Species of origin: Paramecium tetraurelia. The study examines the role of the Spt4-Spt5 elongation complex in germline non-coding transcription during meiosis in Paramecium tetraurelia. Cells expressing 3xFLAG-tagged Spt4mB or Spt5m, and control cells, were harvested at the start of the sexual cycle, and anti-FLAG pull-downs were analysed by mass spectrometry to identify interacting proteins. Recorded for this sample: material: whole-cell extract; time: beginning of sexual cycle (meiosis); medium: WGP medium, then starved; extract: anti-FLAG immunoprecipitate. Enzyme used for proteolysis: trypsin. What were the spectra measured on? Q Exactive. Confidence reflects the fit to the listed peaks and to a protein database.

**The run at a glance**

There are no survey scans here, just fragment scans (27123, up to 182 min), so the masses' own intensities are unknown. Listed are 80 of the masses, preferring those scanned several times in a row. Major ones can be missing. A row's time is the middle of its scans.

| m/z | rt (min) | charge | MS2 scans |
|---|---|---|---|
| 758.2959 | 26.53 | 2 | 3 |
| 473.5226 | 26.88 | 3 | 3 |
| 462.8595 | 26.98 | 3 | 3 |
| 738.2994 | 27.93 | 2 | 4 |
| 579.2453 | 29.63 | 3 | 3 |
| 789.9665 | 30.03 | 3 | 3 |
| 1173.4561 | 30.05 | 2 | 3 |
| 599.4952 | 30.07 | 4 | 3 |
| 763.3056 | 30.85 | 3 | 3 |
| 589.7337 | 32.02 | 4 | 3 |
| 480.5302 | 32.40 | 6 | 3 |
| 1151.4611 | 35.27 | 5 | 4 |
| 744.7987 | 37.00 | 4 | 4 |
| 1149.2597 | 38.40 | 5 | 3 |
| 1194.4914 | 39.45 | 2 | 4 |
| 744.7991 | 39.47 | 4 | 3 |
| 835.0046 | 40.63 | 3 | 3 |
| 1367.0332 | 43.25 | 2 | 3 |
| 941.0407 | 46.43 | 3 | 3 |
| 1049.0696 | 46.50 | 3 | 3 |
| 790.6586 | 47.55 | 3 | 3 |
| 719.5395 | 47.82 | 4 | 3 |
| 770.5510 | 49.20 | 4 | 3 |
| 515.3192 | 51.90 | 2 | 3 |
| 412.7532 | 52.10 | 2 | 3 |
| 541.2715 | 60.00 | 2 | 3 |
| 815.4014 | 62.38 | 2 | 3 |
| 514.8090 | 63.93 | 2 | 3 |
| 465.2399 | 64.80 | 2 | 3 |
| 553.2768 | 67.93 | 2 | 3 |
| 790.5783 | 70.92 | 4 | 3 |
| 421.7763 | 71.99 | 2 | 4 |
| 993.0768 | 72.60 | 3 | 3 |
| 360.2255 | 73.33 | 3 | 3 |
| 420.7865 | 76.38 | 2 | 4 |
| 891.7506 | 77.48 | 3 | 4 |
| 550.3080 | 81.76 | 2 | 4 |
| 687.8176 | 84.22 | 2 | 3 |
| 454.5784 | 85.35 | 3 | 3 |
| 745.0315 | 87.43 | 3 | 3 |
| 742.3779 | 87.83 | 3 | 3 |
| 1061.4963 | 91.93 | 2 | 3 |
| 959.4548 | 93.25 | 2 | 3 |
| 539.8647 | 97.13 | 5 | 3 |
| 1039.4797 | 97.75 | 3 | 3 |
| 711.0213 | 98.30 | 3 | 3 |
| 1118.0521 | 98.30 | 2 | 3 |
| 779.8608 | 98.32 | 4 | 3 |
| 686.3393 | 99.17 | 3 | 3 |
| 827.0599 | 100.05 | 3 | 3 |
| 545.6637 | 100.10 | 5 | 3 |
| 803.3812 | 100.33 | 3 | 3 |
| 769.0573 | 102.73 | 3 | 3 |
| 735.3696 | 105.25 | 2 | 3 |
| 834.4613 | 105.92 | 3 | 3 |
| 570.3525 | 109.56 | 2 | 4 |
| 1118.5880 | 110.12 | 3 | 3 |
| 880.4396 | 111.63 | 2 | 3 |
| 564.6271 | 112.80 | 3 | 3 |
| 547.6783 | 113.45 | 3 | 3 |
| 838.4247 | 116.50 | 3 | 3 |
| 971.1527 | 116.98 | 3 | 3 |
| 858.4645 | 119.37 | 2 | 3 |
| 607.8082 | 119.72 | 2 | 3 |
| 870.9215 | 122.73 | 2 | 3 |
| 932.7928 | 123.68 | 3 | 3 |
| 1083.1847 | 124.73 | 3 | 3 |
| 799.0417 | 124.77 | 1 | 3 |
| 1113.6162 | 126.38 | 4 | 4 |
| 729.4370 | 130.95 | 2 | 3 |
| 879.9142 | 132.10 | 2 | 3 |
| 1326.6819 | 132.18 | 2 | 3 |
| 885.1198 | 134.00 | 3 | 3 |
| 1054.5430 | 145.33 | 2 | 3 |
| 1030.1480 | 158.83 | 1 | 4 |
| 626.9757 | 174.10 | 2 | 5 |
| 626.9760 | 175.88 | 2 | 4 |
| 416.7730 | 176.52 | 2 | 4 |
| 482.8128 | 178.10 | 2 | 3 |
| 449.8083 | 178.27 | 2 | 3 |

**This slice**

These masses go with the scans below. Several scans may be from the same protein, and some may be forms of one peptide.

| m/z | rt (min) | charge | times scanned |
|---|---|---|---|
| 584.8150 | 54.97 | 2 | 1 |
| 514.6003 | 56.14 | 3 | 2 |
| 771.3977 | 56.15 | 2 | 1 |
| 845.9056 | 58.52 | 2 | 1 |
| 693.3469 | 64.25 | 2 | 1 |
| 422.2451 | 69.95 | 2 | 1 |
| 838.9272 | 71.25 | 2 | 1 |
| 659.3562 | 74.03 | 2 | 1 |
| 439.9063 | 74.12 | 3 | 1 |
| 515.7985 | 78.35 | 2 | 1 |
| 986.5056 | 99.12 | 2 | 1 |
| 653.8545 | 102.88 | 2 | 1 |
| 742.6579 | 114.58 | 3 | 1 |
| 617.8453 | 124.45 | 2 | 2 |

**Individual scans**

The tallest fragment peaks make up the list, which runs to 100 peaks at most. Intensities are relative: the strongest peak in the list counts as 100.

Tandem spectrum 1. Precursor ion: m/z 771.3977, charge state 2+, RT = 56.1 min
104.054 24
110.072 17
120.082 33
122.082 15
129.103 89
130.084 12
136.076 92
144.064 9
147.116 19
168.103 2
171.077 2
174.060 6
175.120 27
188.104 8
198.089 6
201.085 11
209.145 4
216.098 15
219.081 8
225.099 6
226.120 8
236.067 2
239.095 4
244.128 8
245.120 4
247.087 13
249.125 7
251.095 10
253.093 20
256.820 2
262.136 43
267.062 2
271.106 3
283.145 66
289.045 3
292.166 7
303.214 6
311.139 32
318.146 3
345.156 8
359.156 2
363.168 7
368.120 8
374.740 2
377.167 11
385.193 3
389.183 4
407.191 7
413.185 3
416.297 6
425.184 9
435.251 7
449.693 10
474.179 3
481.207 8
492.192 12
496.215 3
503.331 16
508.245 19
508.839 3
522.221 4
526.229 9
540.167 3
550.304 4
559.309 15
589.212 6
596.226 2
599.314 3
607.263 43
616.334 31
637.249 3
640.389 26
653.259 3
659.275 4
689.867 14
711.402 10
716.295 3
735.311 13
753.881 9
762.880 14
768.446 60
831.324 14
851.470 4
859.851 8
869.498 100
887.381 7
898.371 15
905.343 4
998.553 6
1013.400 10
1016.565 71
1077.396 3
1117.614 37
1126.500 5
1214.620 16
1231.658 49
Potential peptides:
1. YFNTFTGAHSLKR (confidence 0.99)
Protein: 60S ribosomal protein L37a (GSPATT00022135001, A0E0Z9)
Identified fragments:
110.072 H immonium
120.082 F immonium
136.076 Y immonium
175.120 y_1
188.104 NT-CO internal
198.089 NT-H2O internal
216.098 NT internal
225.099 HS internal
249.125 TF internal
283.145 a_2
303.214 y_2
311.139 b_2
345.156 FNT-H2O internal
363.168 FNT internal
407.191 TFTG internal
416.297 y_3
425.184 b_3
435.251 y_8^2
503.331 y_4
526.229 b_4
550.304 y_10-H2O^2
559.309 y_10^2
616.334 y_11^2
640.389 y_5
689.867 y_12^2
762.880 parent-NH3^2
768.446 y_7
869.498 y_8
998.553 y_9-H2O
1016.565 y_9
1117.614 y_10
1126.500 b_10
1214.620 y_11-NH3
1231.658 y_11

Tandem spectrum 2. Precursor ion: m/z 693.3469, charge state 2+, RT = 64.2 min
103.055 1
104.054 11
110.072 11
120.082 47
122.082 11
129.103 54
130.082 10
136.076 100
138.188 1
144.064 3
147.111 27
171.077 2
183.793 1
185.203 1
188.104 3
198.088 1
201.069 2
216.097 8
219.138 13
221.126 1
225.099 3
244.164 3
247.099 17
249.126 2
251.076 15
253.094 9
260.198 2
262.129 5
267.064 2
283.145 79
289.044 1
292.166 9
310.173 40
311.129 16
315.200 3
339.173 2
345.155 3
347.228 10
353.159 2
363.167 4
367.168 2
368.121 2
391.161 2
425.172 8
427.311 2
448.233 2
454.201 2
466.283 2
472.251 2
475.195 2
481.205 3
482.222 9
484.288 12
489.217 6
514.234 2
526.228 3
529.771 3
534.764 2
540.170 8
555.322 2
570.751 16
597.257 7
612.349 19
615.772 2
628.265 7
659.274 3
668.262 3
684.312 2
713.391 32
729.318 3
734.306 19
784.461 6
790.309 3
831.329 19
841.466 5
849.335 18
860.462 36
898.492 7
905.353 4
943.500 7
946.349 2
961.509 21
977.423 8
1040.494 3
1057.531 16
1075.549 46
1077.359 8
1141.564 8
Compared with scan 1, the neutral mass is about 156.10 Da lighter. Shared peaks include that scan's b_4. Shifted by that mass: scan 1's y_2 to 147.111 (y_1 here), y_3 to 260.198 (y_2 here), y_4 to 347.228 (y_3 here), y_5 to 484.288 (y_4 here), y_7 to 612.349 (y_6 here).
Potential peptides:
1. YFNTFTGAHSLK (confidence 0.99)
Protein: 60S ribosomal protein L37a (GSPATT00022135001, A0E0Z9)
Identified fragments:
110.072 H immonium
120.082 F immonium
129.103 y_1-H2O
136.076 Y immonium
147.111 y_1
188.104 NT-CO internal
198.088 NT-H2O internal
216.097 NT internal
225.099 HS internal
260.198 y_2
283.145 a_2
345.155 FNT-H2O internal
347.228 y_3
353.159 GAHS internal
363.167 FNT internal
466.283 y_4-H2O
472.251 y_9-H2O^2
484.288 y_4
526.228 b_4
529.771 y_10-NH3^2
555.322 y_5
612.349 y_6
713.391 y_7
860.462 y_8
943.500 y_9-H2O
961.509 y_9
1057.531 y_10-H2O
1075.549 y_10

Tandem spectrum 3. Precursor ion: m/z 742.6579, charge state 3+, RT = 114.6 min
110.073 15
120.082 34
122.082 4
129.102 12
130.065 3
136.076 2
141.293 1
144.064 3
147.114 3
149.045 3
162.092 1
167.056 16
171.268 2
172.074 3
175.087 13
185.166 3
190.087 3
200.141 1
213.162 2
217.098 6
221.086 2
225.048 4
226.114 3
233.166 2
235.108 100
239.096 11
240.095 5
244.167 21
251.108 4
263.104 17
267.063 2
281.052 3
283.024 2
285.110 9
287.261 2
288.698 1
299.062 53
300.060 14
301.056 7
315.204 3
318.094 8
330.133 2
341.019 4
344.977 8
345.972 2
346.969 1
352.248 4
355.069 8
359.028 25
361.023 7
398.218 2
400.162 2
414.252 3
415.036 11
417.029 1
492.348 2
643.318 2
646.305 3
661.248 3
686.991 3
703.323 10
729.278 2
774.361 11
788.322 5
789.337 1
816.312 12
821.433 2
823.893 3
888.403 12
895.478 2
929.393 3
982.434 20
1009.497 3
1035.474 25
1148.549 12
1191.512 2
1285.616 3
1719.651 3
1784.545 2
Potential peptides:
1. DFSDDVDFHIFNAGPMCAPK (confidence 0.99)
Protein: phosphoenolpyruvate carboxykinase (ATP) (GSPATT00015873001, A0DD97)
Identified fragments:
110.073 H immonium
120.082 F immonium
129.102 y_1-H2O
147.114 y_1
235.108 a_2
244.167 y_2
263.104 b_2
315.204 y_3
318.094 SDD internal
398.218 FHI internal
400.162 DFH internal
643.318 y_12^2
646.305 y_6
661.248 b_6-H2O
703.323 y_7
774.361 y_8
823.893 y_15^2
888.403 y_9
982.434 y_18^2
1035.474 y_10
1148.549 y_11
1191.512 b_10
1285.616 y_12

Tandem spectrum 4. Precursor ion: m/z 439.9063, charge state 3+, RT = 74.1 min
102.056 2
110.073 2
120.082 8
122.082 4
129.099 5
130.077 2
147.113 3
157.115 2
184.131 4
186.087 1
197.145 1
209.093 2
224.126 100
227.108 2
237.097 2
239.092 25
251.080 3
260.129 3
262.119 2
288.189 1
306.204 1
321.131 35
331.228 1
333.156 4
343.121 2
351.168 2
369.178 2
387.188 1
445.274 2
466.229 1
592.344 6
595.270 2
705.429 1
Potential peptides:
1. EKEPEIFNAIK (confidence 0.90)
Protein: phosphoenolpyruvate carboxykinase (ATP) (GSPATT00015873001, A0DD97)
Identified fragments:
102.056 a_1
120.082 F immonium
147.113 y_1
331.228 y_3
369.178 b_3-H2O
387.188 b_3
445.274 y_4
466.229 b_4-H2O
592.344 y_5
595.270 b_5-H2O
705.429 y_6

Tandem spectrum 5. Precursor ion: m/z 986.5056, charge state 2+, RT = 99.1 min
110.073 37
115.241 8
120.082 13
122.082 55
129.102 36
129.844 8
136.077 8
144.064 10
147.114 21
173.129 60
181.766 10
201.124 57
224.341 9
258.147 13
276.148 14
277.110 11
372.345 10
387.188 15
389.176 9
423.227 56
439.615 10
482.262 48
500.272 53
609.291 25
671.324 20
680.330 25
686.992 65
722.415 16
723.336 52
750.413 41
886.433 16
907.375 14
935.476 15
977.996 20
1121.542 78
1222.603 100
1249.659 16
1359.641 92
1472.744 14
Potential peptides:
1. SIIDAIHTGELVNGEFEK (confidence 0.99)
Protein: phosphoenolpyruvate carboxykinase (ATP) (GSPATT00015873001, A0DD97)
Identified fragments:
110.073 H immonium
120.082 F immonium
129.102 y_1-H2O
147.114 y_1
173.129 a_2
201.124 b_2
258.147 y_2-H2O
423.227 y_3
482.262 b_5-H2O
500.272 b_5
609.291 y_5
671.324 y_12-H2O^2
680.330 y_12^2
722.415 a_7
723.336 y_6
750.413 b_7
886.433 y_16^2
935.476 y_8
977.996 parent-NH3^2
1121.542 y_10
1222.603 y_11
1249.659 b_12
1359.641 y_12
1472.744 y_13

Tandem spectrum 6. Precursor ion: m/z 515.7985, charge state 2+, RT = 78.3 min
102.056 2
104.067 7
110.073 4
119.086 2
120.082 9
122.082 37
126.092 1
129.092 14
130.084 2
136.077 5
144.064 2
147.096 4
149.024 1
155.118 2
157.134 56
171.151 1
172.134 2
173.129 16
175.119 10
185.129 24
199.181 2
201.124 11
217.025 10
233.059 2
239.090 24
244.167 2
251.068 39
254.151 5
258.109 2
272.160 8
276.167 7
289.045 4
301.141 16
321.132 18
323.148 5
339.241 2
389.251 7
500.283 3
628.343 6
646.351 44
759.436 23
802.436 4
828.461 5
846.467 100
Potential peptides:
1. ALSLEQLTR (confidence 0.99)
Protein: phosphoenolpyruvate carboxykinase (ATP) (GSPATT00015873001, A0DD97)
Identified fragments:
102.056 E immonium
157.134 a_2
173.129 LS-CO internal
175.119 y_1
185.129 b_2
201.124 LS internal
244.167 a_3
254.151 b_3-H2O
258.109 EQ internal
272.160 b_3
276.167 y_2
389.251 y_3
500.283 y_4-NH3
628.343 y_5-H2O
646.351 y_5
759.436 y_6
828.461 y_7-H2O
846.467 y_7

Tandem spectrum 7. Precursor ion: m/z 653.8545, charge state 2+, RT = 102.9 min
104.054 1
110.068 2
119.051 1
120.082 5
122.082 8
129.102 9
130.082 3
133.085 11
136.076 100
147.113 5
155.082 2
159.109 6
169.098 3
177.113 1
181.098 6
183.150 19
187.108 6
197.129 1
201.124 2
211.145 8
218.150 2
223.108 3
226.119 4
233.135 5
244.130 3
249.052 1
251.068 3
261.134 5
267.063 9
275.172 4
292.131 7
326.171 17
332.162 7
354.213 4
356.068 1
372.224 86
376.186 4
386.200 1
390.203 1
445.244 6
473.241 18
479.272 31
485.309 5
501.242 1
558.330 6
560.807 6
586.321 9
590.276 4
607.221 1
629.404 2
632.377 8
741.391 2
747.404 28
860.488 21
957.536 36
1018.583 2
Potential peptides:
1. VSYPLDFIPGAK (confidence 0.99)
Protein: phosphoenolpyruvate carboxykinase (ATP) (GSPATT00015873001, A0DD97)
Identified fragments:
120.082 F immonium
129.102 y_1-H2O
136.076 Y immonium
147.113 y_1
155.082 PG internal
169.098 b_2-H2O
183.150 PL-CO internal
187.108 b_2
201.124 y_2-NH3
211.145 PL internal
218.150 y_2
226.119 PGA internal
275.172 y_3
326.171 PLD internal
332.162 b_3-H2O
354.213 y_4-H2O
372.224 y_4
376.186 LDF internal
473.241 PLDF internal
479.272 y_9^2
485.309 y_5
560.807 y_10^2
586.321 PLDFI internal
632.377 y_6
747.404 y_7
860.488 y_8
957.536 y_9

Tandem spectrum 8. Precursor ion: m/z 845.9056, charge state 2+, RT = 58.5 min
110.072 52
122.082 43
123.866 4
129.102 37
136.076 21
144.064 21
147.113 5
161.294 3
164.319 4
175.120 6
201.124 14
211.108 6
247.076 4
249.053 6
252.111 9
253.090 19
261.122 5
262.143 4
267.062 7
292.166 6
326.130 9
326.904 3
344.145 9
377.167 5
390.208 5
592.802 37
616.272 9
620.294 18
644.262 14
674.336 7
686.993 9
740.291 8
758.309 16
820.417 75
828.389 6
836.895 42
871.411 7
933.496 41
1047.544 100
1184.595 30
Potential peptides:
1. EVDYHNISITENTR (confidence 0.99)
Protein: phosphoenolpyruvate carboxykinase (ATP) (GSPATT00015873001, A0DD97)
Identified fragments:
110.072 H immonium
136.076 Y immonium
175.120 y_1
201.124 a_2
211.108 b_2-H2O
252.111 HN internal
326.130 b_3-H2O
344.145 b_3
390.208 y_3
592.802 y_10^2
616.272 a_5
620.294 y_5
644.262 b_5
674.336 y_11^2
740.291 b_6-H2O
758.309 b_6
820.417 y_7
836.895 parent-H2O^2
933.496 y_8
1047.544 y_9
1184.595 y_10

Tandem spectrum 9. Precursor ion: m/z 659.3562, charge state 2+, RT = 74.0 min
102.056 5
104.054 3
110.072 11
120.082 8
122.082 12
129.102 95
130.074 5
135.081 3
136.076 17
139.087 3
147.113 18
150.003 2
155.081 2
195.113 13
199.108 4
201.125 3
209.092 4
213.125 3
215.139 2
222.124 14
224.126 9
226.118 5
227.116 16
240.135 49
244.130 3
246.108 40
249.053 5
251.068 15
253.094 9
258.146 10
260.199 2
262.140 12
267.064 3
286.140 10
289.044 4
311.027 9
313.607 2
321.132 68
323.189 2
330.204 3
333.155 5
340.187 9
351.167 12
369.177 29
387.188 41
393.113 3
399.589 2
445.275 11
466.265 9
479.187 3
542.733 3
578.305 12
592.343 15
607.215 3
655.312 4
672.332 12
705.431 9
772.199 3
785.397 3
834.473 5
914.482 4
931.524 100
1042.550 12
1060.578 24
The same neutral mass as scan 4, at another charge and at about the same time. Recurring here: scan 4's b_3, y_1, y_4, y_5 and y_6.
Potential peptides:
1. EKEPEIFNAIK (confidence 0.99)
Protein: phosphoenolpyruvate carboxykinase (ATP) (GSPATT00015873001, A0DD97)
Identified fragments:
102.056 a_1
120.082 F immonium
129.102 y_1-H2O
147.113 y_1
240.135 b_2-H2O
258.146 b_2
260.199 y_2
333.155 FNA internal
340.187 PEI internal
369.177 b_3-H2O
387.188 b_3
445.275 y_4
466.265 y_8^2
592.343 y_5
705.431 y_6
834.473 y_7
914.482 y_8-NH3
931.524 y_8
1042.550 y_9-H2O
1060.578 y_9

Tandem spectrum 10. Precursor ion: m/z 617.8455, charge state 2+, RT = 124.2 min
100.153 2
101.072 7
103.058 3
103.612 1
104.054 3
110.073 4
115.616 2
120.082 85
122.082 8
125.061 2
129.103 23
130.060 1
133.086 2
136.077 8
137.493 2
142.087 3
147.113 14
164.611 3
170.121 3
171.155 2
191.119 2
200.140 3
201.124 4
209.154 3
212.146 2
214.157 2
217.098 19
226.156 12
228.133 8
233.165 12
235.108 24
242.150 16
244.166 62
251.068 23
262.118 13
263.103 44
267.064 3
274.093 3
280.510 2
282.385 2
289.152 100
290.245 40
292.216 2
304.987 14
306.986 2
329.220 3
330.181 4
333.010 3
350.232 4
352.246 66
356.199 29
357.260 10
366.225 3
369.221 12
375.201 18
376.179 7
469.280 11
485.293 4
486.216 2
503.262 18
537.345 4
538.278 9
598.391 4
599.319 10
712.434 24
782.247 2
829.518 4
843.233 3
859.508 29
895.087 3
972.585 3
Potential peptides:
1. FDIFNLQIPK (confidence 0.99)
Protein: phosphoenolpyruvate carboxykinase (ATP) (GSPATT00015873001, A0DD97)
Identified fragments:
101.072 Q immonium
120.082 F immonium
129.103 y_1-H2O
147.113 y_1
226.156 y_2-H2O
235.108 a_2
244.166 y_2
263.103 b_2
375.201 IFN internal
469.280 NLQI internal
503.262 FNLQ internal
598.391 y_5
712.434 y_6
859.508 y_7
972.585 y_8

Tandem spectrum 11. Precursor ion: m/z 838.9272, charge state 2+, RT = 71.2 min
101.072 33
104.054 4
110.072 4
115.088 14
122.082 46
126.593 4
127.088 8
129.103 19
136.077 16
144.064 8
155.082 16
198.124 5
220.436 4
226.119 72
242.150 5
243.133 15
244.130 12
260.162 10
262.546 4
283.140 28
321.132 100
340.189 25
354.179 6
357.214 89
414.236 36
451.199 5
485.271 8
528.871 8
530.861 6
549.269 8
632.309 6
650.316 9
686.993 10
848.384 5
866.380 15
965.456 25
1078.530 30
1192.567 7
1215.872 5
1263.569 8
Potential peptides:
1. YADKATSEVINAGPQI (confidence 0.99)
Protein: phosphoenolpyruvate carboxykinase (ATP) (GSPATT00015873001, A0DD97)
Identified fragments:
101.072 Q immonium
127.088 GP-CO internal
136.077 Y immonium
155.082 GP internal
198.124 PQ-CO internal
226.119 PQ internal
242.150 y_2-H2O
243.133 y_2-NH3
244.130 DK internal
260.162 y_2
283.140 GPQ internal
340.189 y_3-NH3
354.179 AGPQ internal
357.214 y_3
414.236 y_4
485.271 y_5
549.269 b_5
632.309 b_12^2
650.316 b_6
848.384 b_8-H2O
866.380 b_8
965.456 b_9
1078.530 b_10
1192.567 b_11

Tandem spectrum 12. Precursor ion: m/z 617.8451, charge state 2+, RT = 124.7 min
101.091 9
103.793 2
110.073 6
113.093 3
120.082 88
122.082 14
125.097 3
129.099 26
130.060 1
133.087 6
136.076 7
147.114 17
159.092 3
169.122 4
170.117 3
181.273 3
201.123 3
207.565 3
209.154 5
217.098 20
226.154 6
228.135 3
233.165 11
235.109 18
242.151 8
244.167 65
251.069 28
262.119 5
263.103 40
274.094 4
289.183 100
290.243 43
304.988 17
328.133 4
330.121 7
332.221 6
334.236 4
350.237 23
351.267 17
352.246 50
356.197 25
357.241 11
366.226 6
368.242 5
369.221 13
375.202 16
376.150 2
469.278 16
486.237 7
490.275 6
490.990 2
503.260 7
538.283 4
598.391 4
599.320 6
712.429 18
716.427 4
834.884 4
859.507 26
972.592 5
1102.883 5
The same precursor as scan 10. The peaks in common include that scan's b_2, y_1, y_2, y_5, y_7 and y_8.
Potential peptides:
1. FDIFNLQIPK (confidence 0.99)
Protein: phosphoenolpyruvate carboxykinase (ATP) (GSPATT00015873001, A0DD97)
Identified fragments:
120.082 F immonium
147.114 y_1
226.154 y_2-H2O
235.109 a_2
244.167 y_2
263.103 b_2
375.202 IFN internal
469.278 NLQI internal
503.260 FNLQ internal
598.391 y_5
859.507 y_7
972.592 y_8

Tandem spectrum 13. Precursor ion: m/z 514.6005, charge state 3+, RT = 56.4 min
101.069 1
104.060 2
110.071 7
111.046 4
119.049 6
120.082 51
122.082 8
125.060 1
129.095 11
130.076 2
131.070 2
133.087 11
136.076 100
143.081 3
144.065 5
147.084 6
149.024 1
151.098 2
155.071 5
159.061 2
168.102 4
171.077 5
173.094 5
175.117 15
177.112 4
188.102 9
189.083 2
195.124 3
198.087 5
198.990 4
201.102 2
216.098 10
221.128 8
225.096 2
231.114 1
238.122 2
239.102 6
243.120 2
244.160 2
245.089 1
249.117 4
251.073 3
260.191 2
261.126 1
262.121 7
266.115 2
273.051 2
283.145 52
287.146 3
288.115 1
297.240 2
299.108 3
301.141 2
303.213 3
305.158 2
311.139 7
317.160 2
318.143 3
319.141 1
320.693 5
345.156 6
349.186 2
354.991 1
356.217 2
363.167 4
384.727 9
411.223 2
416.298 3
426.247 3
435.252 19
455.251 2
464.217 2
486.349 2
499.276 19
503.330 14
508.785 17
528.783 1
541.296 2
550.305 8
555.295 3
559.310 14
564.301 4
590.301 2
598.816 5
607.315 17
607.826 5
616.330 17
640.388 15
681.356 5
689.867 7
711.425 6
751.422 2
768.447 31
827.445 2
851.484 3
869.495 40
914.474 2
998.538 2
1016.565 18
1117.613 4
Same neutral mass as scan 1, at another charge and at about the same time. Recurring here: that scan's y_7, y_8, y_8^2, y_9, y_10, y_10^2, y_11^2 and y_12^2.
Potential peptides:
1. YFNTFTGAHSLKR (confidence 0.99)
Protein: 60S ribosomal protein L37a (GSPATT00022135001, A0E0Z9)
Identified fragments:
110.071 H immonium
120.082 F immonium
136.076 Y immonium
175.117 y_1
188.102 NT-CO internal
198.087 NT-H2O internal
216.098 NT internal
225.096 HS internal
262.121 FN internal
283.145 a_2
303.213 y_2
311.139 b_2
345.156 FNT-H2O internal
356.217 y_6^2
363.167 FNT internal
384.727 y_7^2
411.223 y_11^3
416.298 y_3
426.247 y_8-H2O^2
435.252 y_8^2
464.217 NTFT internal
503.330 y_4
508.785 y_9^2
550.305 y_10-H2O^2
559.310 y_10^2
616.330 y_11^2
640.388 y_5
681.356 y_12-NH3^2
689.867 y_12^2
711.425 y_6
751.422 y_7-NH3
768.447 y_7
851.484 y_8-H2O
869.495 y_8
1016.565 y_9
1117.613 y_10

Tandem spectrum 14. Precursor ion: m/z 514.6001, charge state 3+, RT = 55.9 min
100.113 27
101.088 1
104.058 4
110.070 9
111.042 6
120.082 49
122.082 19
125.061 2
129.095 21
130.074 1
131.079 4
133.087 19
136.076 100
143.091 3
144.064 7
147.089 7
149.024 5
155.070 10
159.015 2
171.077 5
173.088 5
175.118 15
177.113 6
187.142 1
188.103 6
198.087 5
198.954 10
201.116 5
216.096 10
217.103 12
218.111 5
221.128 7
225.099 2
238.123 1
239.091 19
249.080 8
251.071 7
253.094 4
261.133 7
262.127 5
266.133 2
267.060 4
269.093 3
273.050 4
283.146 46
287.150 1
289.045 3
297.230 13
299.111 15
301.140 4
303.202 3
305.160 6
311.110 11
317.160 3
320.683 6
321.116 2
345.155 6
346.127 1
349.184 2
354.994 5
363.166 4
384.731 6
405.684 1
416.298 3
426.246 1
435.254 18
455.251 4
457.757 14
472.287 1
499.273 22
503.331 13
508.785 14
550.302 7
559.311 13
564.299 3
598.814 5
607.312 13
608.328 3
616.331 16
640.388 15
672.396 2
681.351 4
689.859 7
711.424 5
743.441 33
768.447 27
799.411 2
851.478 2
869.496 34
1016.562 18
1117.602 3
The same precursor as scan 13. Recurring here: scan 13's y_8, y_8^2, y_9, y_9^2, y_10, y_10^2, y_11^2 and y_12^2.
Potential peptides:
1. YFNTFTGAHSLKR (confidence 0.99)
Protein: 60S ribosomal protein L37a (GSPATT00022135001, A0E0Z9)
Identified fragments:
110.070 H immonium
120.082 F immonium
136.076 Y immonium
175.118 y_1
188.103 NT-CO internal
198.087 NT-H2O internal
216.096 NT internal
225.099 HS internal
283.146 a_2
345.155 FNT-H2O internal
363.166 FNT internal
384.731 y_7^2
416.298 y_3
426.246 y_8-H2O^2
435.254 y_8^2
503.331 y_4
508.785 y_9^2
550.302 y_10-H2O^2
559.311 y_10^2
616.331 y_11^2
640.388 y_5
681.351 y_12-NH3^2
689.859 y_12^2
711.424 y_6
768.447 y_7
851.478 y_8-H2O
869.496 y_8
1016.562 y_9
1117.602 y_10

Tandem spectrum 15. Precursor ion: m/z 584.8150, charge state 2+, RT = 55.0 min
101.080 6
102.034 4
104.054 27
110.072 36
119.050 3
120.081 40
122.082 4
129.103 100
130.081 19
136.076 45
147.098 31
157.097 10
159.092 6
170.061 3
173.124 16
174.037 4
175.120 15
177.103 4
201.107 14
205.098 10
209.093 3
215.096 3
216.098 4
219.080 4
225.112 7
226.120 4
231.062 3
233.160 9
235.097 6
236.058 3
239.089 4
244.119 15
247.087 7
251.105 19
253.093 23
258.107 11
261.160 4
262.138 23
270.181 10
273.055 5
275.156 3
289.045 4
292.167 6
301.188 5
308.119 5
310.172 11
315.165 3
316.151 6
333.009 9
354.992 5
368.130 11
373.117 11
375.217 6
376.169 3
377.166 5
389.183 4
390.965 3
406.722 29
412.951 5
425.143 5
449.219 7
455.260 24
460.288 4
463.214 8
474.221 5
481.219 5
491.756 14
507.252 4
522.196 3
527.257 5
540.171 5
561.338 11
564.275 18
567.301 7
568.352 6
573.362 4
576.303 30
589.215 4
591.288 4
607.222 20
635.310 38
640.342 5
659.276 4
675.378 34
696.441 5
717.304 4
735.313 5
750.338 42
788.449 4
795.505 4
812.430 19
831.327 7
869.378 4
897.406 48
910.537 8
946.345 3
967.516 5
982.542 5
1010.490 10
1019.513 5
Potential peptides:
1. WGLHNTSVVR (confidence 0.99)
Protein: phosphoenolpyruvate carboxykinase (ATP) (GSPATT00015873001, A0DD97)
Identified fragments:
110.072 H immonium
159.092 W immonium
175.120 y_1
406.722 y_7^2
460.288 y_4
561.338 y_5
576.303 parent-NH3^2
675.378 y_6
812.430 y_7
982.542 y_9

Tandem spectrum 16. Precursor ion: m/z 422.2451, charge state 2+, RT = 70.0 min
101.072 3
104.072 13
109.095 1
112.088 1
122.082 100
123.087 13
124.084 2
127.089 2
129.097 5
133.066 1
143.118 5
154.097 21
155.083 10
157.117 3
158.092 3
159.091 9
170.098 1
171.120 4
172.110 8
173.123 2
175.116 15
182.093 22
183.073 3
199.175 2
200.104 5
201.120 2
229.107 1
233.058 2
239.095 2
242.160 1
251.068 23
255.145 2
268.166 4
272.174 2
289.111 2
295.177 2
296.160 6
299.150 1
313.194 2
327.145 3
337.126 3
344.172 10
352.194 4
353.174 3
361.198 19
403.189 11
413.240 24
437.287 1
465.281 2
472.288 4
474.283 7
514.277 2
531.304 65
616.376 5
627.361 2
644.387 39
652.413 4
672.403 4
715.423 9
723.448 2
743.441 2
Potential peptides:
1. QAIGIWR (confidence 0.99)
Protein: 60S ribosomal protein L37a (GSPATT00022135001, A0E0Z9)
Identified fragments:
101.072 a_1
112.088 R-NH3 immonium
158.092 y_1-NH3
159.091 W immonium
172.110 a_2
182.093 b_2-H2O
200.104 b_2
295.177 b_3-H2O
296.160 b_3-NH3
344.172 y_2-NH3
352.194 b_4-H2O
361.198 y_2
413.240 parent-H2O^2
465.281 b_5-H2O
474.283 y_3
514.277 y_4-NH3
531.304 y_4
627.361 y_5-NH3
644.387 y_5
715.423 y_6

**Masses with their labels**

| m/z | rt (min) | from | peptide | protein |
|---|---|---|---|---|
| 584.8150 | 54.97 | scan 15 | WGLHNTSVVR | phosphoenolpyruvate carboxykinase (ATP) (A0DD97) |
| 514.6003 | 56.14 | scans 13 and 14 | YFNTFTGAHSLKR | 60S ribosomal protein L37a (A0E0Z9) |
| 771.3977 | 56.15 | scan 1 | YFNTFTGAHSLKR | 60S ribosomal protein L37a (A0E0Z9) |
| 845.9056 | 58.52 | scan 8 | EVDYHNISITENTR | phosphoenolpyruvate carboxykinase (ATP) (A0DD97) |
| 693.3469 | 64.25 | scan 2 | YFNTFTGAHSLK | 60S ribosomal protein L37a (A0E0Z9) |
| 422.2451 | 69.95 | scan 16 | QAIGIWR | 60S ribosomal protein L37a (A0E0Z9) |
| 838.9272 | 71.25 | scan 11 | YADKATSEVINAGPQI | phosphoenolpyruvate carboxykinase (ATP) (A0DD97) |
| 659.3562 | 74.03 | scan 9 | EKEPEIFNAIK | phosphoenolpyruvate carboxykinase (ATP) (A0DD97) |
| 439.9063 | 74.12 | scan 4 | EKEPEIFNAIK | phosphoenolpyruvate carboxykinase (ATP) (A0DD97) |
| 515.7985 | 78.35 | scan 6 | ALSLEQLTR | phosphoenolpyruvate carboxykinase (ATP) (A0DD97) |
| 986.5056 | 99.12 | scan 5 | SIIDAIHTGELVNGEFEK | phosphoenolpyruvate carboxykinase (ATP) (A0DD97) |
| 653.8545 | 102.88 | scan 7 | VSYPLDFIPGAK | phosphoenolpyruvate carboxykinase (ATP) (A0DD97) |
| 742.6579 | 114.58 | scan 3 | DFSDDVDFHIFNAGPMCAPK | phosphoenolpyruvate carboxykinase (ATP) (A0DD97) |
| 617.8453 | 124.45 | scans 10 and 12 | FDIFNLQIPK | phosphoenolpyruvate carboxykinase (ATP) (A0DD97) |

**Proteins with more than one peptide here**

- Scans 1, 2, 13, 14 and 16: 3 peptides of 60S ribosomal protein L37a (GSPATT00022135001, A0E0Z9). These scans cover residues 37-56 of its 145 residues.
- Scans 3, 4, 5, 6, 7, 8, 9, 10, 11, 12 and 15: 9 peptides of phosphoenolpyruvate carboxykinase (ATP) (GSPATT00015873001, A0DD97). These scans cover residues 15-33, 169-188, 303-313, 330-355, 470-497 and 537-552 of its 552 residues.